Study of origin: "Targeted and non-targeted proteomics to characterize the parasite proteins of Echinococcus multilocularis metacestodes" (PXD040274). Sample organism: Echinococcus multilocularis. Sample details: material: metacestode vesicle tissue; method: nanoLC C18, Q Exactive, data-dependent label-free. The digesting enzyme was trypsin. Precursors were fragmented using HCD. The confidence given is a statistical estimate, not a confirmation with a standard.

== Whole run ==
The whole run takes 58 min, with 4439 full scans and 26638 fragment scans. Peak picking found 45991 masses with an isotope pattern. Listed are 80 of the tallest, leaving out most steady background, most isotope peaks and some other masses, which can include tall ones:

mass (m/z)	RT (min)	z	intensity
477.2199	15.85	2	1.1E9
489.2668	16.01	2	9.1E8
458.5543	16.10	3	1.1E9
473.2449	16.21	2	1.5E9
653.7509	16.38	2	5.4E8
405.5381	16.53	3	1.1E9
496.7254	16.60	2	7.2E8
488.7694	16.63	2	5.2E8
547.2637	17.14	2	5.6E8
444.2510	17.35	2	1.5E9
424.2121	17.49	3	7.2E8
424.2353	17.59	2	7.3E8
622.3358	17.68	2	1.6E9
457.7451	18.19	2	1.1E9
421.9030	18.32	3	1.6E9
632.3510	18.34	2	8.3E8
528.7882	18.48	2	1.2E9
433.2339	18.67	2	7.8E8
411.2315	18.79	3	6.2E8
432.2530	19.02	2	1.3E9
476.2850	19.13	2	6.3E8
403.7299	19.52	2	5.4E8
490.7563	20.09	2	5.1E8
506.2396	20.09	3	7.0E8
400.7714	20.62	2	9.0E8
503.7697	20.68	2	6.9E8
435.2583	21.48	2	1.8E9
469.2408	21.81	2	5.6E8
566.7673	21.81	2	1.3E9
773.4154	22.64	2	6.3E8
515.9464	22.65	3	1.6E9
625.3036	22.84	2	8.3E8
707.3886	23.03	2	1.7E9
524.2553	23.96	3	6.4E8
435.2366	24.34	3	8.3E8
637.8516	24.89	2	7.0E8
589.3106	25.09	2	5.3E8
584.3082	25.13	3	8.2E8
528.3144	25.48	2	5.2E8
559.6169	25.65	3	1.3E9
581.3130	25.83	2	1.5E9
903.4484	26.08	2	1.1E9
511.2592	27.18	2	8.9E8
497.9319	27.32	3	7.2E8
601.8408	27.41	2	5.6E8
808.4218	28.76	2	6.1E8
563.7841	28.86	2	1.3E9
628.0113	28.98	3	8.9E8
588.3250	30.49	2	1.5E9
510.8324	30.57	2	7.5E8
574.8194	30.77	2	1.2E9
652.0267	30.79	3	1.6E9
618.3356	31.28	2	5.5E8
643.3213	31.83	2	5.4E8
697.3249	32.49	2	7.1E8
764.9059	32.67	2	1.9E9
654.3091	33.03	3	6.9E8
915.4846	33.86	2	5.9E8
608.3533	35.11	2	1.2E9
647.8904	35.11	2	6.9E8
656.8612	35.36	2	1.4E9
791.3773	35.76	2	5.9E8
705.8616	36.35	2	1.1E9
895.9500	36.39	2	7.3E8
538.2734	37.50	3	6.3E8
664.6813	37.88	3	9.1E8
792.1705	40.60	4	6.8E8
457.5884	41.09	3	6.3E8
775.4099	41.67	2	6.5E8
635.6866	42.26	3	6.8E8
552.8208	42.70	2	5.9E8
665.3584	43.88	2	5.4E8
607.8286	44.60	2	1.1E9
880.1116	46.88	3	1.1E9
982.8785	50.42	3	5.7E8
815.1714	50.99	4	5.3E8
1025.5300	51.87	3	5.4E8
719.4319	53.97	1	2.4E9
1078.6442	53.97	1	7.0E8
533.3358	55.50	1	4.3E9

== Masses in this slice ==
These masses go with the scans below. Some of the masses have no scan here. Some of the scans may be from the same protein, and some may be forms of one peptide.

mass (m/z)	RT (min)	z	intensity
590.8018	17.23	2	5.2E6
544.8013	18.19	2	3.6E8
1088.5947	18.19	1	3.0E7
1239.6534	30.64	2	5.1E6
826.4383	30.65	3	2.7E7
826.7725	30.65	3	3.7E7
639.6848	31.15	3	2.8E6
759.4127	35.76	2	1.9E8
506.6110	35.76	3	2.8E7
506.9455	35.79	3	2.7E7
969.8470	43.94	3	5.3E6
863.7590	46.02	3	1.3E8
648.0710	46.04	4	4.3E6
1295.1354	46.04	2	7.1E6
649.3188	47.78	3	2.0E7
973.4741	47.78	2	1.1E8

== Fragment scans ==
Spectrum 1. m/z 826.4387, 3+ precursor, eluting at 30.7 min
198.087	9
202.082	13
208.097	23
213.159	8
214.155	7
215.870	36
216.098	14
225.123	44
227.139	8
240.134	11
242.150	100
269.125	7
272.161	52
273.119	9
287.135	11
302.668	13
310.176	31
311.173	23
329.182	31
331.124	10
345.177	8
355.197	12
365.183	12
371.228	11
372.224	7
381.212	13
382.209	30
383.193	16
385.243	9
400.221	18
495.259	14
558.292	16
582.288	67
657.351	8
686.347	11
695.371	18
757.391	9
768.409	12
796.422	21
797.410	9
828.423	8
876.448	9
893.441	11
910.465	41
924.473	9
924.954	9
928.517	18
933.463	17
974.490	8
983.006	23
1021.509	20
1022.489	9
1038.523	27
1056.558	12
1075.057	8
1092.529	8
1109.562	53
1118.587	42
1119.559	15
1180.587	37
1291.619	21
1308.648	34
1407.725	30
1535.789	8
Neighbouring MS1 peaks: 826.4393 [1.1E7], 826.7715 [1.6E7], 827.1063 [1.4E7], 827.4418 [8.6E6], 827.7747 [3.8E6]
Putative peptide: LQSALVNSEKVQAAQNTISNAYK, 0.99
Fragment ions: 242.15 is b2, 582.29 is y5, 1109.56 is y10, 272.16 is int SAL, 225.12 is b2-NH3, 1118.59 is y21++, 910.47 is y8, 1180.59 is y11, 1308.65 is y12, 310.18 is y2, 329.18 is b3, 1407.73 is y13, 382.21 is b4-H2O, 1038.52 is y9, 983.01 is y18++, 311.17 is b3-H2O, 796.42 is y7, 1291.62 is y12-NH3, 1021.51 is y9-NH3, 400.22 is b4, 695.37 is y6, 933.46 is y17++, 383.19 is b4-NH3, 495.26 is y4, 216.10 is int QS, 381.21 is y3, 202.08 is int NS, 768.41 is y14++, 287.14 is int QSA, 893.44 is y8-NH3, 371.23 is int SALV, 331.12 is int NSE, 198.09 is int QS-H2O, 273.12 is int SNA, 924.47 is b9-H2O, 924.95 is y17-NH3++, 876.45 is y16++, 974.49 is y18-NH3++, 345.18 is int SEK, 1075.06 is y20++, 213.16 is int LV, 1092.53 is y10-NH3, 269.13 is int QSA-H2O, 372.22 is a4, 214.16 is a2

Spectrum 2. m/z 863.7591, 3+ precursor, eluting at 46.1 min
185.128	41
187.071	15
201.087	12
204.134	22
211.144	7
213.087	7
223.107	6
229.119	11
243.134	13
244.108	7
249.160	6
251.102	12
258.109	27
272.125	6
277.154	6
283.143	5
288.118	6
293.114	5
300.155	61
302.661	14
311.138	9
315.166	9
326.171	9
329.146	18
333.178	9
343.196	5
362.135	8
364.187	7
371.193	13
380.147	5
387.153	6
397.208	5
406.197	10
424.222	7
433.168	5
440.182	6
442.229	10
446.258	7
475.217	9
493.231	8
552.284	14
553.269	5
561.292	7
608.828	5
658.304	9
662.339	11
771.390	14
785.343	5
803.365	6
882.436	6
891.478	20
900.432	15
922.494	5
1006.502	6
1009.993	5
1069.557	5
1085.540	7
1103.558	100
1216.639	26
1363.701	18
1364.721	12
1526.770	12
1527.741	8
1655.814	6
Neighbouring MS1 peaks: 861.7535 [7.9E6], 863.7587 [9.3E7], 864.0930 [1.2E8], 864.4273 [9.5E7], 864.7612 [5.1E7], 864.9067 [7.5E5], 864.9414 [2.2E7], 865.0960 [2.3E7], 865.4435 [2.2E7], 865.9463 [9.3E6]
Putative peptide: ALDAAESYLEYFLPDTKTDIEGK, 0.99
Fragment ions: 1103.56 is y10, 300.16 is b3, 185.13 is b2, 258.11 is int DAA, 1216.64 is y11, 204.13 is y2, 891.48 is y8, 1363.70 is y12, 187.07 is int DA, 552.28 is y10++, 371.19 is b4, 243.13 is int LE, 251.10 is int SY, 201.09 is int AE, 1526.77 is y13, 229.12 is int LD, 662.34 is y6, 442.23 is b5, 406.20 is int YLE, 326.17 is int LPD, 658.30 is b7, 311.14 is int YF, 333.18 is y3, 315.17 is y3-H2O, 362.14 is int ESY-H2O, 493.23 is int ESYL, 364.19 is int SYL, 446.26 is y4, 1085.54 is y10-H2O, 213.09 is int PD, 561.29 is y5, 424.22 is b5-H2O, 211.14 is int LP, 1655.81 is y14, 277.15 is int YL, 803.37 is b8-H2O, 1006.50 is y9, 272.13 is int AAE, 249.16 is int YL-CO, 387.15 is int DAAE, 440.18 is int EYF, 223.11 is int SY-CO, 288.12 is int AES, 283.14 is int YF-CO, 608.83 is y11++, 1009.99 is y17++, 553.27 is b6-H2O, 343.20 is a4, 380.15 is int ESY, 293.11 is int EY

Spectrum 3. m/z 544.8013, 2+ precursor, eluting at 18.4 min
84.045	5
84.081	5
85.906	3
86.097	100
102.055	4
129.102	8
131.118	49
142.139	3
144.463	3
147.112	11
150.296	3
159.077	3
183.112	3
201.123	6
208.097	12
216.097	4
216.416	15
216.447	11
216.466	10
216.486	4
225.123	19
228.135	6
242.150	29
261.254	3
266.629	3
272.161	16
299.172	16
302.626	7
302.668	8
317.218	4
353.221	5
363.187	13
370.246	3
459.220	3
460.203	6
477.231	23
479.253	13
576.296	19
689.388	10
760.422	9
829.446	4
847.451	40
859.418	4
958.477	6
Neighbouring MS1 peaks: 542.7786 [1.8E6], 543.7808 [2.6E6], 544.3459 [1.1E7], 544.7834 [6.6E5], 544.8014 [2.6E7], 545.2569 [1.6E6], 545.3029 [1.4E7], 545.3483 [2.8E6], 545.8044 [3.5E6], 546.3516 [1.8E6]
Putative peptide: LQSALVNSEK, 0.99
Fragment ions: 86.10 is Imm-L/I, 847.45 is y8, 242.15 is b2, 477.23 is y4, 576.30 is y5, 225.12 is b2-NH3, 272.16 is int SAL, 479.25 is y9-H2O++, 363.19 is y3, 147.11 is y1, 689.39 is y6, 760.42 is y7, 129.10 is y1-H2O, 460.20 is y4-NH3, 958.48 is y9-NH3, 84.08 is Imm-K-NH3, 84.05 is Imm-E-H2O, 216.10 is int QS, 102.06 is Imm-E, 829.45 is y8-H2O, 159.08 is int SA, 459.22 is y4-H2O

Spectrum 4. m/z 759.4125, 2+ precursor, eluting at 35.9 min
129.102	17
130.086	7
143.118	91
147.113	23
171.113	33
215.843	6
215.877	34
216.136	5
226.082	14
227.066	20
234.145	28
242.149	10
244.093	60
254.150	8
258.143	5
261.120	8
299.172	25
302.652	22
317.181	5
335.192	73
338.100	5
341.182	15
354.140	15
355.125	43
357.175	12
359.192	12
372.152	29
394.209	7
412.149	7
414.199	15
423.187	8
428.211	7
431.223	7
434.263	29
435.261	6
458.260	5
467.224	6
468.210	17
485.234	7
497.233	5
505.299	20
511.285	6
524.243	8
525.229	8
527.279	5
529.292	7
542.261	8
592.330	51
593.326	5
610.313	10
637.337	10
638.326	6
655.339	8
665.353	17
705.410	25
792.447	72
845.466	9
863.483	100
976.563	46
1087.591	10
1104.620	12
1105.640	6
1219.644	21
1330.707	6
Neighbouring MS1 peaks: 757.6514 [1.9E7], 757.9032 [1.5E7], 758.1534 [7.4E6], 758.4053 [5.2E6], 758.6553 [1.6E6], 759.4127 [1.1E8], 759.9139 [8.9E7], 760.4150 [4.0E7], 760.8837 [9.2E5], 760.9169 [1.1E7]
Putative peptide: GIQDQLASLSAVTSK, 0.99
Fragment ions: 863.48 is y9, 143.12 is a2, 335.19 is y3, 792.45 is y8, 244.09 is int QD, 592.33 is y6, 976.56 is y10, 171.11 is b2, 434.26 is y4, 372.15 is int QDQ, 234.15 is y2, 299.17 is b3, 705.41 is y7, 147.11 is y1, 1219.64 is y12, 505.30 is y5, 665.35 is y13-H2O++, 129.10 is y1-H2O, 414.20 is b4, 357.18 is int IQD, 1104.62 is y11, 359.19 is int ASLS, 242.15 is int IQ, 637.34 is b6-H2O, 1087.59 is y11-NH3, 845.47 is y9-H2O, 525.23 is b5-NH3, 655.34 is b6, 524.24 is b5-H2O, 542.26 is b5, 428.21 is int DQLA, 485.23 is int IQDQ, 130.09 is y1-NH3, 258.14 is int SAV, 216.14 is y2-H2O, 317.18 is y3-H2O

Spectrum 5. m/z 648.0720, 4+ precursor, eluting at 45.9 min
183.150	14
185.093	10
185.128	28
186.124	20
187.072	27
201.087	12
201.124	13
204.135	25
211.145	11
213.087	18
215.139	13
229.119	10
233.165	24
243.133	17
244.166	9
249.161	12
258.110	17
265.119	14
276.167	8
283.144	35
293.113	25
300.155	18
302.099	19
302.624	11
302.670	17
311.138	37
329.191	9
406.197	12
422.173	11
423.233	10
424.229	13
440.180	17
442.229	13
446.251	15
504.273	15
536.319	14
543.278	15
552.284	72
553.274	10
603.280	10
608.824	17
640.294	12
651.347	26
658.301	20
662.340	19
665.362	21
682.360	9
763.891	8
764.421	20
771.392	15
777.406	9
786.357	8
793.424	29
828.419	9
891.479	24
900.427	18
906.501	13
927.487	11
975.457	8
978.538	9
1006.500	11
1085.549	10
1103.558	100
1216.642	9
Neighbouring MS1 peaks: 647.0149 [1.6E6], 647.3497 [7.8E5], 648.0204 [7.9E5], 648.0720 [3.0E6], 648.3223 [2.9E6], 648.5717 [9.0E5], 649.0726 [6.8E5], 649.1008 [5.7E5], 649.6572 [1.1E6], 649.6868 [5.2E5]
Same neutral mass as scan 2, at another charge and at about the same time. Shared peaks include scan 2's y2, y6, y8, y9, y10, y10++, y11 and y11++.
Putative peptide: ALDAAESYLEYFLPDTKTDIEGK, 0.99
Fragment ions: 1103.56 is y10, 552.28 is y10++, 185.13 is b2, 204.14 is y2, 891.48 is y8, 186.12 is y2-H2O, 658.30 is b7, 662.34 is y6, 300.16 is b3, 440.18 is int EYF, 608.82 is y11++, 258.11 is int DAA, 543.28 is y5-H2O, 442.23 is b5, 640.29 is b7-H2O, 406.20 is int YLE, 1006.50 is y9, 422.17 is int EYF-H2O, 1085.55 is y10-H2O, 682.36 is y12++, 1216.64 is y11, 828.42 is y14++, 763.89 is y13++
Another precursor seems to contribute: VAGTFIGNTTAIQELFTR/3 at m/z 647.02, with 276.17 is y2, 423.23 is y3, 536.32 is y4, 665.36 is y5, 793.42 is y6, 906.50 is y7

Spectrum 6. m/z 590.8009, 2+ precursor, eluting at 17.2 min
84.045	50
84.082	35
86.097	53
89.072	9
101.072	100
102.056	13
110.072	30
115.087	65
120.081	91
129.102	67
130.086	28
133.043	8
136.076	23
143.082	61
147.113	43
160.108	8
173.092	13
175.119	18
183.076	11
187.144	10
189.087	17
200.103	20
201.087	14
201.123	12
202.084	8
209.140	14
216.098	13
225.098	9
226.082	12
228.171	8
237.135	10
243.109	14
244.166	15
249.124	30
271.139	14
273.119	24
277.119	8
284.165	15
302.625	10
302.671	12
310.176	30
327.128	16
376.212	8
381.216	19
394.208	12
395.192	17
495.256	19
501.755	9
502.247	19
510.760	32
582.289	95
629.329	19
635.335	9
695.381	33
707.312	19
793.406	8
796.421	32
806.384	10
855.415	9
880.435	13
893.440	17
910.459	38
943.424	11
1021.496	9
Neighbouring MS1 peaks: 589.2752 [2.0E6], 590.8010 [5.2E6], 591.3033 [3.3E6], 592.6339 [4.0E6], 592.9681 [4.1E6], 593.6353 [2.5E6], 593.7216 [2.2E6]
Compared with scan 1, this peptide measures about 1296.71 Da lighter. Recurring here: scan 1's y2, y3, y4, y5, y7 and y8.
Putative peptide: AAQNTISNAYK, 0.99
Fragment ions: 101.07 is Imm-Q, 582.29 is y5, 129.10 is y1-H2O, 115.09 is a2, 143.08 is b2, 86.10 is Imm-L/I, 84.05 is Imm-Q-NH3, 147.11 is y1, 910.46 is y8, 84.08 is Imm-K-NH3, 796.42 is y7, 510.76 is y9-H2O++, 310.18 is y2, 130.09 is y1-NH3, 273.12 is int SNA, 136.08 is Imm-Y, 200.10 is int AQ, 381.22 is y3, 495.26 is y4, 893.44 is y8-NH3, 243.11 is int QN, 271.14 is b3, 216.10 is int NT, 201.12 is int IS, 1021.50 is y9-NH3, 202.08 is int SN

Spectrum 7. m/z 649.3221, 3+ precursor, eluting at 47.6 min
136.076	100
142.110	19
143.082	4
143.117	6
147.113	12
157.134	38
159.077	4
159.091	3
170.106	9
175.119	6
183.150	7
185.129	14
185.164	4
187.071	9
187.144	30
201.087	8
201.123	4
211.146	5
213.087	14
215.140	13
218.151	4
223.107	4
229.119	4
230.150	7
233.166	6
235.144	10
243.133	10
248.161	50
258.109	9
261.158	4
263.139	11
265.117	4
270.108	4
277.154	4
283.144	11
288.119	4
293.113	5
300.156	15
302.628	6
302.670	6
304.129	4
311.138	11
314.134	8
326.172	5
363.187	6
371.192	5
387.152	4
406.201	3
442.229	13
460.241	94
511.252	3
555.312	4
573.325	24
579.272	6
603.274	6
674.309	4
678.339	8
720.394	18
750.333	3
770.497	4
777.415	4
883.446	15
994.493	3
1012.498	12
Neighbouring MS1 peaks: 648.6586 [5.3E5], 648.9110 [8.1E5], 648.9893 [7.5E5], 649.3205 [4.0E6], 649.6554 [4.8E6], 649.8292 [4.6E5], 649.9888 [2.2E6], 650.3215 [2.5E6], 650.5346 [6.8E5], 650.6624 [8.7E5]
Relative to scan 2, the neutral mass is about 643.31 Da lighter. Shared peaks include scan 2's b2, b3, b4 and b5. Moved by the same mass: scan 2's y8 to 248.16 (y2 here), y9 to 363.19 (y3 here), y10 to 460.24 (y4 here), y11 to 573.33 (y5 here), y12 to 720.39 (y6 here).
Putative peptide: ALDAAESYLEYFLPDTK, 0.99
Fragment ions: 136.08 is Imm-Y, 460.24 is y4, 248.16 is y2, 157.13 is a2, 573.33 is y5, 720.39 is y6, 300.16 is b3, 213.09 is int PD, 185.13 is b2, 215.14 is int LE-CO, 442.23 is b5, 147.11 is y1, 1012.50 is y8, 283.14 is int YF-CO, 311.14 is int YF, 243.13 is int LE, 187.07 is int DA, 258.11 is int DAA, 314.13 is int PDT, 201.09 is int AE, 183.15 is int LP-CO, 230.15 is y2-H2O, 363.19 is y3, 233.17 is int FL-CO, 326.17 is int LPD, 293.11 is int EY, 211.15 is int LP, 371.19 is b4, 229.12 is int LD, 277.15 is int YL, 270.11 is int AES-H2O, 261.16 is int FL, 143.08 is int AA, 387.15 is int DAAE, 555.31 is y5-H2O, 159.08 is int DA-CO, 288.12 is int AES, 265.12 is int EY-CO, 201.12 is int LD-CO, 994.49 is y8-H2O

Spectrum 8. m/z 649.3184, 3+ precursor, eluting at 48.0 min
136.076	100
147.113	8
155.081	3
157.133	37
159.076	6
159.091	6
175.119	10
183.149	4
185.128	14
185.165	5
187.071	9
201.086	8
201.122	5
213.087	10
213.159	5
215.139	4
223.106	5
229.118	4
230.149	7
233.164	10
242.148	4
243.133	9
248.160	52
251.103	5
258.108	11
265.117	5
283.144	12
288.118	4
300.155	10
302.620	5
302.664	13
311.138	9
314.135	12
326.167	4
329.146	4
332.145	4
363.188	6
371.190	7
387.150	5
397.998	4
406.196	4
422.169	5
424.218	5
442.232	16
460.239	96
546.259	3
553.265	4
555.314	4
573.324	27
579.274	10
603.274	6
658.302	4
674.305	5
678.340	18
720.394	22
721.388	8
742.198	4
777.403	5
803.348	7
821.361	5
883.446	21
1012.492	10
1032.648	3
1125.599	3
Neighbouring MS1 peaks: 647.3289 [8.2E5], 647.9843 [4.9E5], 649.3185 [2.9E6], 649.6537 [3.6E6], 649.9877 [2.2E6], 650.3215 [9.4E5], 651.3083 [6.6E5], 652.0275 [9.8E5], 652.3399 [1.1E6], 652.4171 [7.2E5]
The same precursor as scan 7 and at about the same time. Shared peaks include that scan's b5, y1, y2, y3, y4, y5, y6 and y8.
Putative peptide: ALDAAESYLEYFLPDTK, 0.99
Fragment ions: 136.08 is Imm-Y, 460.24 is y4, 248.16 is y2, 157.13 is a2, 573.32 is y5, 720.39 is y6, 883.45 is y7, 442.23 is b5, 185.13 is b2, 314.14 is int PDT, 283.14 is int YF-CO, 258.11 is int DAA, 213.09 is int PD, 300.16 is b3, 1012.49 is y8, 243.13 is int LE, 311.14 is int YF, 187.07 is int DA, 147.11 is y1, 201.09 is int AE, 230.15 is y2-H2O, 371.19 is b4, 803.35 is b8-H2O, 363.19 is y3, 159.08 is int DA-CO, 251.10 is int SY, 201.12 is int LD-CO, 821.36 is b8, 424.22 is b5-H2O, 387.15 is int DAAE, 223.11 is int SY-CO, 406.20 is int YLE, 288.12 is int AES, 229.12 is int LD, 215.14 is int LE-CO, 555.31 is y5-H2O, 658.30 is b7, 553.27 is b6-H2O, 1125.60 is y9

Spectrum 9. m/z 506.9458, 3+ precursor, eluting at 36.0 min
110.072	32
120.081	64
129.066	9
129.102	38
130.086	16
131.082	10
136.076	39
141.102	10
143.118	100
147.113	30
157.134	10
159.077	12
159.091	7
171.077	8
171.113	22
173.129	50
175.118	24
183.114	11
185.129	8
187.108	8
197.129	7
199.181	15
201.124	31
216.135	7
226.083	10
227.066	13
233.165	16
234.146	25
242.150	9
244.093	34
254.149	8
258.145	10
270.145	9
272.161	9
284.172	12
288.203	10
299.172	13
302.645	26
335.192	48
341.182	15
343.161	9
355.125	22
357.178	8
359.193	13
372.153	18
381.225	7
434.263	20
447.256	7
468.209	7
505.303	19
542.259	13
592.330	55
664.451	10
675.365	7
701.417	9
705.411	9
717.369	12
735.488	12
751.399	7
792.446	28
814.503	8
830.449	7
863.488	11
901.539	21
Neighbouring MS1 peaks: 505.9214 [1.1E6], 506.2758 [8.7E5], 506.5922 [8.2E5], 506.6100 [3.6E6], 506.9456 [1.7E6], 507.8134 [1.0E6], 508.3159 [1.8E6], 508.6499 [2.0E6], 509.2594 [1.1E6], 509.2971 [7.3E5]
Putative peptide: GIQDQLASLSAVTSK selected as M+1, 0.99
Fragment ions: 143.12 is a2, 592.33 is y6, 335.19 is y3, 129.10 is y1-H2O, 147.11 is y1, 792.45 is y8, 234.15 is y2, 171.11 is b2, 434.26 is y4, 505.30 is y5, 372.15 is int QDQ, 130.09 is y1-NH3, 542.26 is b5, 299.17 is b3, 359.19 is int ASLS, 863.49 is y9, 258.15 is int SAV, 705.41 is y7, 272.16 is int LAS, 357.18 is int IQD, 254.15 is int LAS-H2O, 216.14 is y2-H2O

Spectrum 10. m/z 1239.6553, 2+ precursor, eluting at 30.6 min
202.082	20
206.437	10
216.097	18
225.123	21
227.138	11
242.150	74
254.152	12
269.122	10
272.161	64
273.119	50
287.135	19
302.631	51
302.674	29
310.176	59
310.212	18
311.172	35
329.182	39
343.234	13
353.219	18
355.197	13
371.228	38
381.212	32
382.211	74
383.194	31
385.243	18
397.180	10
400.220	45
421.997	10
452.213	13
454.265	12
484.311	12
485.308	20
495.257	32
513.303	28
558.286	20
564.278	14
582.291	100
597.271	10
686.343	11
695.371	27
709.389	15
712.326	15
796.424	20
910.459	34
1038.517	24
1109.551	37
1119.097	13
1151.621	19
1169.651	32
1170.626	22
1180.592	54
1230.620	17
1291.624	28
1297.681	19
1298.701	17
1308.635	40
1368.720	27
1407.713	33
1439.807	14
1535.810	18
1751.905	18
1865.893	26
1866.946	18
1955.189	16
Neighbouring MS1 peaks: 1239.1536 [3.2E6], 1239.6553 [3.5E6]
Putative peptide: LQSALVNSEKVQAAQNTISNAYK selected as M+1, 0.95
Fragment ions: 582.29 is y5, 242.15 is b2, 382.21 is b4-H2O, 272.16 is int SAL, 310.18 is y2, 1180.59 is y11, 273.12 is int SNA, 400.22 is b4, 1308.64 is y12, 329.18 is b3, 371.23 is int SALV, 1109.55 is y10, 311.17 is b3-H2O, 910.46 is y8, 1407.71 is y13, 1169.65 is b11, 495.26 is y4, 381.21 is y3, 383.19 is b4-NH3, 513.30 is b5, 1291.62 is y12-NH3, 695.37 is y6, 1038.52 is y9, 225.12 is b2-NH3, 485.31 is a5, 796.42 is y7, 202.08 is int NS, 287.14 is int QSA, 1535.81 is y14, 216.10 is int QS, 1751.91 is y16, 1230.62 is prec-NH3++, 709.39 is b7-NH3, 1439.81 is b14, 564.28 is y5-H2O, 254.15 is int SAL-H2O, 269.12 is int QSA-H2O

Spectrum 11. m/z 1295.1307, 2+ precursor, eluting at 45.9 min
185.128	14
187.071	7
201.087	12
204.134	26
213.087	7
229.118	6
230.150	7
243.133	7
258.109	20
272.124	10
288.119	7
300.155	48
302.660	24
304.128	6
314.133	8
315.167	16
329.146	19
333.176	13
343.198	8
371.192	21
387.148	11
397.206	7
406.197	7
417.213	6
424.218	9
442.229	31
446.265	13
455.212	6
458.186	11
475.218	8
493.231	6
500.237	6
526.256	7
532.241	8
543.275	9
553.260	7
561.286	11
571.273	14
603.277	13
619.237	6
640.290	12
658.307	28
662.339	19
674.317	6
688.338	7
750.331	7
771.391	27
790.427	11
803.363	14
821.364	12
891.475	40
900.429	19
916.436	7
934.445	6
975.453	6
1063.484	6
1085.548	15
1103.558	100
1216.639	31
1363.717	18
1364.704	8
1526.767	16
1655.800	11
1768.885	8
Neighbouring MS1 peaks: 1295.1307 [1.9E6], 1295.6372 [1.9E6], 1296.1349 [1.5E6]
The same neutral mass as scan 2, at another charge and at about the same time. Shared peaks include that scan's y5, y6, y8, y10, y11, y12, y13 and y14.
Putative peptide: ALDAAESYLEYFLPDTKTDIEGK, 0.99
Fragment ions: 1103.56 is y10, 300.16 is b3, 891.48 is y8, 442.23 is b5, 1216.64 is y11, 658.31 is b7, 204.13 is y2, 371.19 is b4, 258.11 is int DAA, 662.34 is y6, 1363.72 is y12, 315.17 is y3-H2O, 1526.77 is y13, 1085.55 is y10-H2O, 803.36 is b8-H2O, 571.27 is b6, 185.13 is b2, 333.18 is y3, 446.27 is y4, 821.36 is b8, 201.09 is int AE, 640.29 is b7-H2O, 387.15 is int DAAE, 790.43 is y7, 1655.80 is y14, 561.29 is y5, 272.12 is int AAE, 424.22 is b5-H2O, 543.28 is y5-H2O, 314.13 is int PDT, 1768.89 is y15, 343.20 is a4, 288.12 is int AES, 553.26 is b6-H2O, 916.44 is b9-H2O, 230.15 is int TK, 406.20 is int YLE, 243.13 is int LE, 187.07 is int DA, 213.09 is int PD, 229.12 is int LD, 1063.48 is b10, 934.45 is b9, 493.23 is int ESYL

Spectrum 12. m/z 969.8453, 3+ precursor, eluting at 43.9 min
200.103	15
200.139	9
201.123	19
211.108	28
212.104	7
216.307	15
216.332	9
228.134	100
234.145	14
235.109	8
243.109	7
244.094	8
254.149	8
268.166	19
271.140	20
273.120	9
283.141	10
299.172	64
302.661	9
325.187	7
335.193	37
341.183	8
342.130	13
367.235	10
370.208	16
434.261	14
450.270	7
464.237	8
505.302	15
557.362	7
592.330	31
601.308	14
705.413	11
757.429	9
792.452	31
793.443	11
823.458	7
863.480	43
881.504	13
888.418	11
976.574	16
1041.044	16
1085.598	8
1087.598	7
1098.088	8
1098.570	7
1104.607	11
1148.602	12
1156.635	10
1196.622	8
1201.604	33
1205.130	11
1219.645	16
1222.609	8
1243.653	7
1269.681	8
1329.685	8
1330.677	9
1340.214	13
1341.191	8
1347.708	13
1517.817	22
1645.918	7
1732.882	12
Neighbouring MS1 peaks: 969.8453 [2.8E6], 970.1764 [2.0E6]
Putative peptide: VQAAQNTISNAYKGIQDQLASLSAVTSK selected as M+1, 0.98
Fragment ions: 228.13 is b2, 299.17 is b3, 863.48 is y9, 335.19 is y3, 1201.60 is b23++, 792.45 is y8, 592.33 is y6, 211.11 is b2-NH3, 1517.82 is y15, 271.14 is int QAA, 201.12 is int IS, 1041.04 is y20++, 1219.65 is y12, 370.21 is b4, 976.57 is y10, 505.30 is y5, 200.10 is int QA, 434.26 is y4, 234.15 is y2, 1340.21 is y26++, 1347.71 is y13, 1205.13 is y23++, 1104.61 is y11, 705.41 is y7, 273.12 is int SNA, 200.14 is a2, 1330.68 is y13-NH3, 235.11 is int AY, 244.09 is int QD, 1329.69 is y13-H2O, 1196.62 is y23-NH3++, 1645.92 is y16, 1098.57 is b11, 823.46 is y16++, 1087.60 is y11-NH3, 243.11 is int QN

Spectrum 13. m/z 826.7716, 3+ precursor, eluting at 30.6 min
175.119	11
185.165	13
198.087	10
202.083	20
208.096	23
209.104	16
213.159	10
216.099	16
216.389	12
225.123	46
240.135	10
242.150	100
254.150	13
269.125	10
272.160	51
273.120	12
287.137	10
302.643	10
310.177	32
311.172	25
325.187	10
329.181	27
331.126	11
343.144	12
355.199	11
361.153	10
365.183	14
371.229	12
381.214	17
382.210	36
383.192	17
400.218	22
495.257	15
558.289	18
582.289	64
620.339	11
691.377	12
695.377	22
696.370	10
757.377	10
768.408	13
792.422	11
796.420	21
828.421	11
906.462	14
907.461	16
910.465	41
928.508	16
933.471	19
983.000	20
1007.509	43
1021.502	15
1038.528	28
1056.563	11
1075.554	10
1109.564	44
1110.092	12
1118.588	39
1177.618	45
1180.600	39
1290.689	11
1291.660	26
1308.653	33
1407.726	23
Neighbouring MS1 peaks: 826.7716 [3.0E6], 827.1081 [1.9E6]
Putative peptide: LQSALVNSEKVQAAQNTISNAYK selected as M+1, 0.99
Fragment ions: 242.15 is b2, 582.29 is y5, 272.16 is int SAL, 225.12 is b2-NH3, 1109.56 is y10, 910.47 is y8, 1180.60 is y11, 1118.59 is y21++, 382.21 is b4-H2O, 1308.65 is y12, 310.18 is y2, 1038.53 is y9, 329.18 is b3, 311.17 is b3-H2O, 1407.73 is y13, 695.38 is y6, 400.22 is b4, 796.42 is y7, 202.08 is int NS, 983.00 is y18++, 933.47 is y17++, 381.21 is y3, 383.19 is b4-NH3, 216.10 is int QS, 495.26 is y4, 1021.50 is y9-NH3, 185.17 is int LV-CO, 254.15 is int SAL-H2O, 768.41 is y14++, 273.12 is int SNA, 371.23 is int SALV, 331.13 is int NSE, 287.14 is int QSA, 1075.55 is b21-H2O++, 198.09 is int QS-H2O, 213.16 is int LV, 269.13 is int QSA-H2O

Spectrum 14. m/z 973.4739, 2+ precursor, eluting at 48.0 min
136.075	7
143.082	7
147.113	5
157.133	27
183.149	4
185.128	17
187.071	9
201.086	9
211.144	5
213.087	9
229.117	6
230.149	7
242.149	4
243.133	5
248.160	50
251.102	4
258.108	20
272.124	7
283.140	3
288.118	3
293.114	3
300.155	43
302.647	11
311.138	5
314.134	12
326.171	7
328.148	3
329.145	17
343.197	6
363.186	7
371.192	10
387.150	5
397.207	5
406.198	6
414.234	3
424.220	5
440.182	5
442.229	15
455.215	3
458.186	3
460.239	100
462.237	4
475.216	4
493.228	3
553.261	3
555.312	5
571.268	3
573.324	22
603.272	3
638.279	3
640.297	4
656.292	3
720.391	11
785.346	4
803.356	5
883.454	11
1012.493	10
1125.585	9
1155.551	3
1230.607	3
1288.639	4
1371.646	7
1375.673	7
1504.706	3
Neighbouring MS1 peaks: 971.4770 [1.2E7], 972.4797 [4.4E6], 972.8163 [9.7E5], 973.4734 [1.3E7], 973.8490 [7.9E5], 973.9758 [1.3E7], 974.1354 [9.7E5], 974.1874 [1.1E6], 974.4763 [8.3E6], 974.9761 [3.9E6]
The same neutral mass as scan 8, at another charge and at about the same time. The peaks in common include scan 8's y2, y3, y4, y5, y6, y7, y8 and y9.
Putative peptide: ALDAAESYLEYFLPDTK, 0.99
Fragment ions: 460.24 is y4, 248.16 is y2, 300.16 is b3, 157.13 is a2, 573.32 is y5, 258.11 is int DAA, 185.13 is b2, 442.23 is b5, 314.13 is int PDT, 720.39 is y6, 883.45 is y7, 371.19 is b4, 1012.49 is y8, 201.09 is int AE, 213.09 is int PD, 1125.59 is y9, 187.07 is int DA, 326.17 is int LPD, 272.12 is int AAE, 230.15 is y2-H2O, 136.08 is Imm-Y, 1375.67 is y11, 143.08 is int AA, 363.19 is y3, 229.12 is int LD, 343.20 is a4, 406.20 is int YLE, 211.14 is int LP, 147.11 is y1, 311.14 is int YF, 803.36 is b8-H2O, 243.13 is int LE, 424.22 is b5-H2O, 555.31 is y5-H2O, 440.18 is int EYF, 387.15 is int DAAE, 251.10 is int SY, 1288.64 is y10, 183.15 is int LP-CO, 640.30 is b7-H2O, 493.23 is int ESYL, 293.11 is int EY, 1504.71 is y12, 414.23 is a5, 553.26 is b6-H2O, 288.12 is int AES, 571.27 is b6

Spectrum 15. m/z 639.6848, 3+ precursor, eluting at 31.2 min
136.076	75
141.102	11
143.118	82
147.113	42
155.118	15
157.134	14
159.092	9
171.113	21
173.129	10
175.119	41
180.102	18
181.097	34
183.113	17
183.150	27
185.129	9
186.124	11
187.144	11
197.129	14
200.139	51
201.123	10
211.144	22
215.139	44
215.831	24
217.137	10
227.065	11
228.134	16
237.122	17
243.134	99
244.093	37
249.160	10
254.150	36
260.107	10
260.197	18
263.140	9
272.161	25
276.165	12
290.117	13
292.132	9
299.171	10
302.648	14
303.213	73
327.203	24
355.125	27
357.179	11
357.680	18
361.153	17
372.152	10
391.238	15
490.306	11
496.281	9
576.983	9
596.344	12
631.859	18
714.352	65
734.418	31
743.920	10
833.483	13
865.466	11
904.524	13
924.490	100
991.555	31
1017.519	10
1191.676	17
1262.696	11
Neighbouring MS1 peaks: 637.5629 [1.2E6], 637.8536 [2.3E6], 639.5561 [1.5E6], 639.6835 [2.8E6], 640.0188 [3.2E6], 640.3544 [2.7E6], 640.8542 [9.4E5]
Against scan 4, the neutral mass is about 399.22 Da heavier. Recurring here: that scan's b2 and b3. Moved by the same mass: scan 4's y3 to 734.42 (y6 here), y4 to 833.48 (y7 here), y5 to 904.52 (y8 here), y6 to 991.56 (y9 here), y8 to 1191.68 (y11 here).
Putative peptide: GIQDQLASLSAVTSKDKR, 0.99
Fragment ions: 143.12 is a2, 303.21 is y2, 175.12 is y1, 254.15 is int LAS-H2O, 734.42 is y6, 991.56 is y9, 272.16 is int LAS, 171.11 is b2, 631.86 is y12++, 1191.68 is y11, 904.52 is y8, 833.48 is y7, 596.34 is y11++, 865.47 is y16-NH3++, 357.18 is int IQD, 299.17 is b3, 743.92 is y14-NH3++, 372.15 is int QDQ, 496.28 is y9++

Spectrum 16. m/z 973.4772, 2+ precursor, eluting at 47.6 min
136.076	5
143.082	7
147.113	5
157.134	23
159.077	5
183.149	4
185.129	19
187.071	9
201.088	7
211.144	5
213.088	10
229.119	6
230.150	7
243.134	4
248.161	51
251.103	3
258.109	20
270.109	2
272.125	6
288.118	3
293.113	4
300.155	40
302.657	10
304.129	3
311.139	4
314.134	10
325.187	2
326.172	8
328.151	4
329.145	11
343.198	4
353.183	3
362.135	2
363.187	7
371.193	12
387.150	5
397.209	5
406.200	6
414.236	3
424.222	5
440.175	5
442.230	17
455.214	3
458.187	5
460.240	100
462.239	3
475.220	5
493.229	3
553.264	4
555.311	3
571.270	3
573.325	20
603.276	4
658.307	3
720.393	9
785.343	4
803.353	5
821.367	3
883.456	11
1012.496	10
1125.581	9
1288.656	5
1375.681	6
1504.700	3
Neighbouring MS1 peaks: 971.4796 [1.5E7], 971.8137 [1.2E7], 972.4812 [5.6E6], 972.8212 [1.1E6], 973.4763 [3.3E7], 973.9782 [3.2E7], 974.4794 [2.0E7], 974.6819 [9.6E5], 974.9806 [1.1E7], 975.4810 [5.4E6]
Same neutral mass as scan 7, at another charge and at about the same time. The peaks in common include scan 7's b5, y1, y2, y3, y4, y5, y6 and y8.
Putative peptide: ALDAAESYLEYFLPDTK, 0.99
Fragment ions: 460.24 is y4, 248.16 is y2, 300.16 is b3, 157.13 is a2, 573.33 is y5, 258.11 is int DAA, 185.13 is b2, 442.23 is b5, 371.19 is b4, 883.46 is y7, 314.13 is int PDT, 1012.50 is y8, 213.09 is int PD, 720.39 is y6, 1125.58 is y9, 187.07 is int DA, 326.17 is int LPD, 230.15 is y2-H2O, 201.09 is int AE, 363.19 is y3, 143.08 is int AA, 406.20 is int YLE, 229.12 is int LD, 272.13 is int AAE, 1375.68 is y11, 211.14 is int LP, 424.22 is b5-H2O, 803.35 is b8-H2O, 387.15 is int DAAE, 136.08 is Imm-Y, 1288.66 is y10, 159.08 is int DA-CO, 147.11 is y1, 183.15 is int LP-CO, 243.13 is int LE, 293.11 is int EY, 343.20 is a4, 553.26 is b6-H2O, 311.14 is int YF, 555.31 is y5-H2O, 414.24 is a5, 571.27 is b6, 658.31 is b7, 821.37 is b8, 288.12 is int AES, 493.23 is int ESYL, 251.10 is int SY, 353.18 is b4-H2O, 270.11 is int AES-H2O

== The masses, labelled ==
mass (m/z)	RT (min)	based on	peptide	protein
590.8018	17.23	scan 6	AAQNTISNAYK	Sj ts4 protein (A0A068XWY5)
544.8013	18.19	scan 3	LQSALVNSEK	Sj ts4 protein (A0A068XWY5)
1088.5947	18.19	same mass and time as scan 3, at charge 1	LQSALVNSEK	Sj ts4 protein (A0A068XWY5)
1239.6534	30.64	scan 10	LQSALVNSEKVQAAQNTISNAYK selected as M+1	Sj ts4 protein (A0A068XWY5)
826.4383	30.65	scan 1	LQSALVNSEKVQAAQNTISNAYK	Sj ts4 protein (A0A068XWY5)
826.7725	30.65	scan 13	LQSALVNSEKVQAAQNTISNAYK selected as M+1	Sj ts4 protein (A0A068XWY5)
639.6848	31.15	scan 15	GIQDQLASLSAVTSKDKR	Sj ts4 protein (A0A068XWY5)
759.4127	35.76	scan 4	GIQDQLASLSAVTSK	Sj ts4 protein (A0A068XWY5)
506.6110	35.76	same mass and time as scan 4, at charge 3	GIQDQLASLSAVTSK	Sj ts4 protein (A0A068XWY5)
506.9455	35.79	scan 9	GIQDQLASLSAVTSK selected as M+1	Sj ts4 protein (A0A068XWY5)
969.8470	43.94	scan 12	VQAAQNTISNAYKGIQDQLASLSAVTSK selected as M+1	Sj ts4 protein (A0A068XWY5)
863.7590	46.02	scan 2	ALDAAESYLEYFLPDTKTDIEGK	Sj ts4 protein (A0A068XWY5)
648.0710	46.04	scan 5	ALDAAESYLEYFLPDTKTDIEGK	Sj ts4 protein (A0A068XWY5)
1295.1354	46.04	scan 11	ALDAAESYLEYFLPDTKTDIEGK	Sj ts4 protein (A0A068XWY5)
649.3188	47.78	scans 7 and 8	ALDAAESYLEYFLPDTK	Sj ts4 protein (A0A068XWY5)
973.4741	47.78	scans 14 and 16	ALDAAESYLEYFLPDTK	Sj ts4 protein (A0A068XWY5)

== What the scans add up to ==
- Scans 1, 2, 3, 4, 5, 6, 7, 8, 9, 10, 11, 12, 13, 14, 15 and 16: 8 peptides of Sj ts4 protein (EmuJ_000393000, A0A068XWY5). These scans cover residues 118-140 and 152-192 of its 316 residues.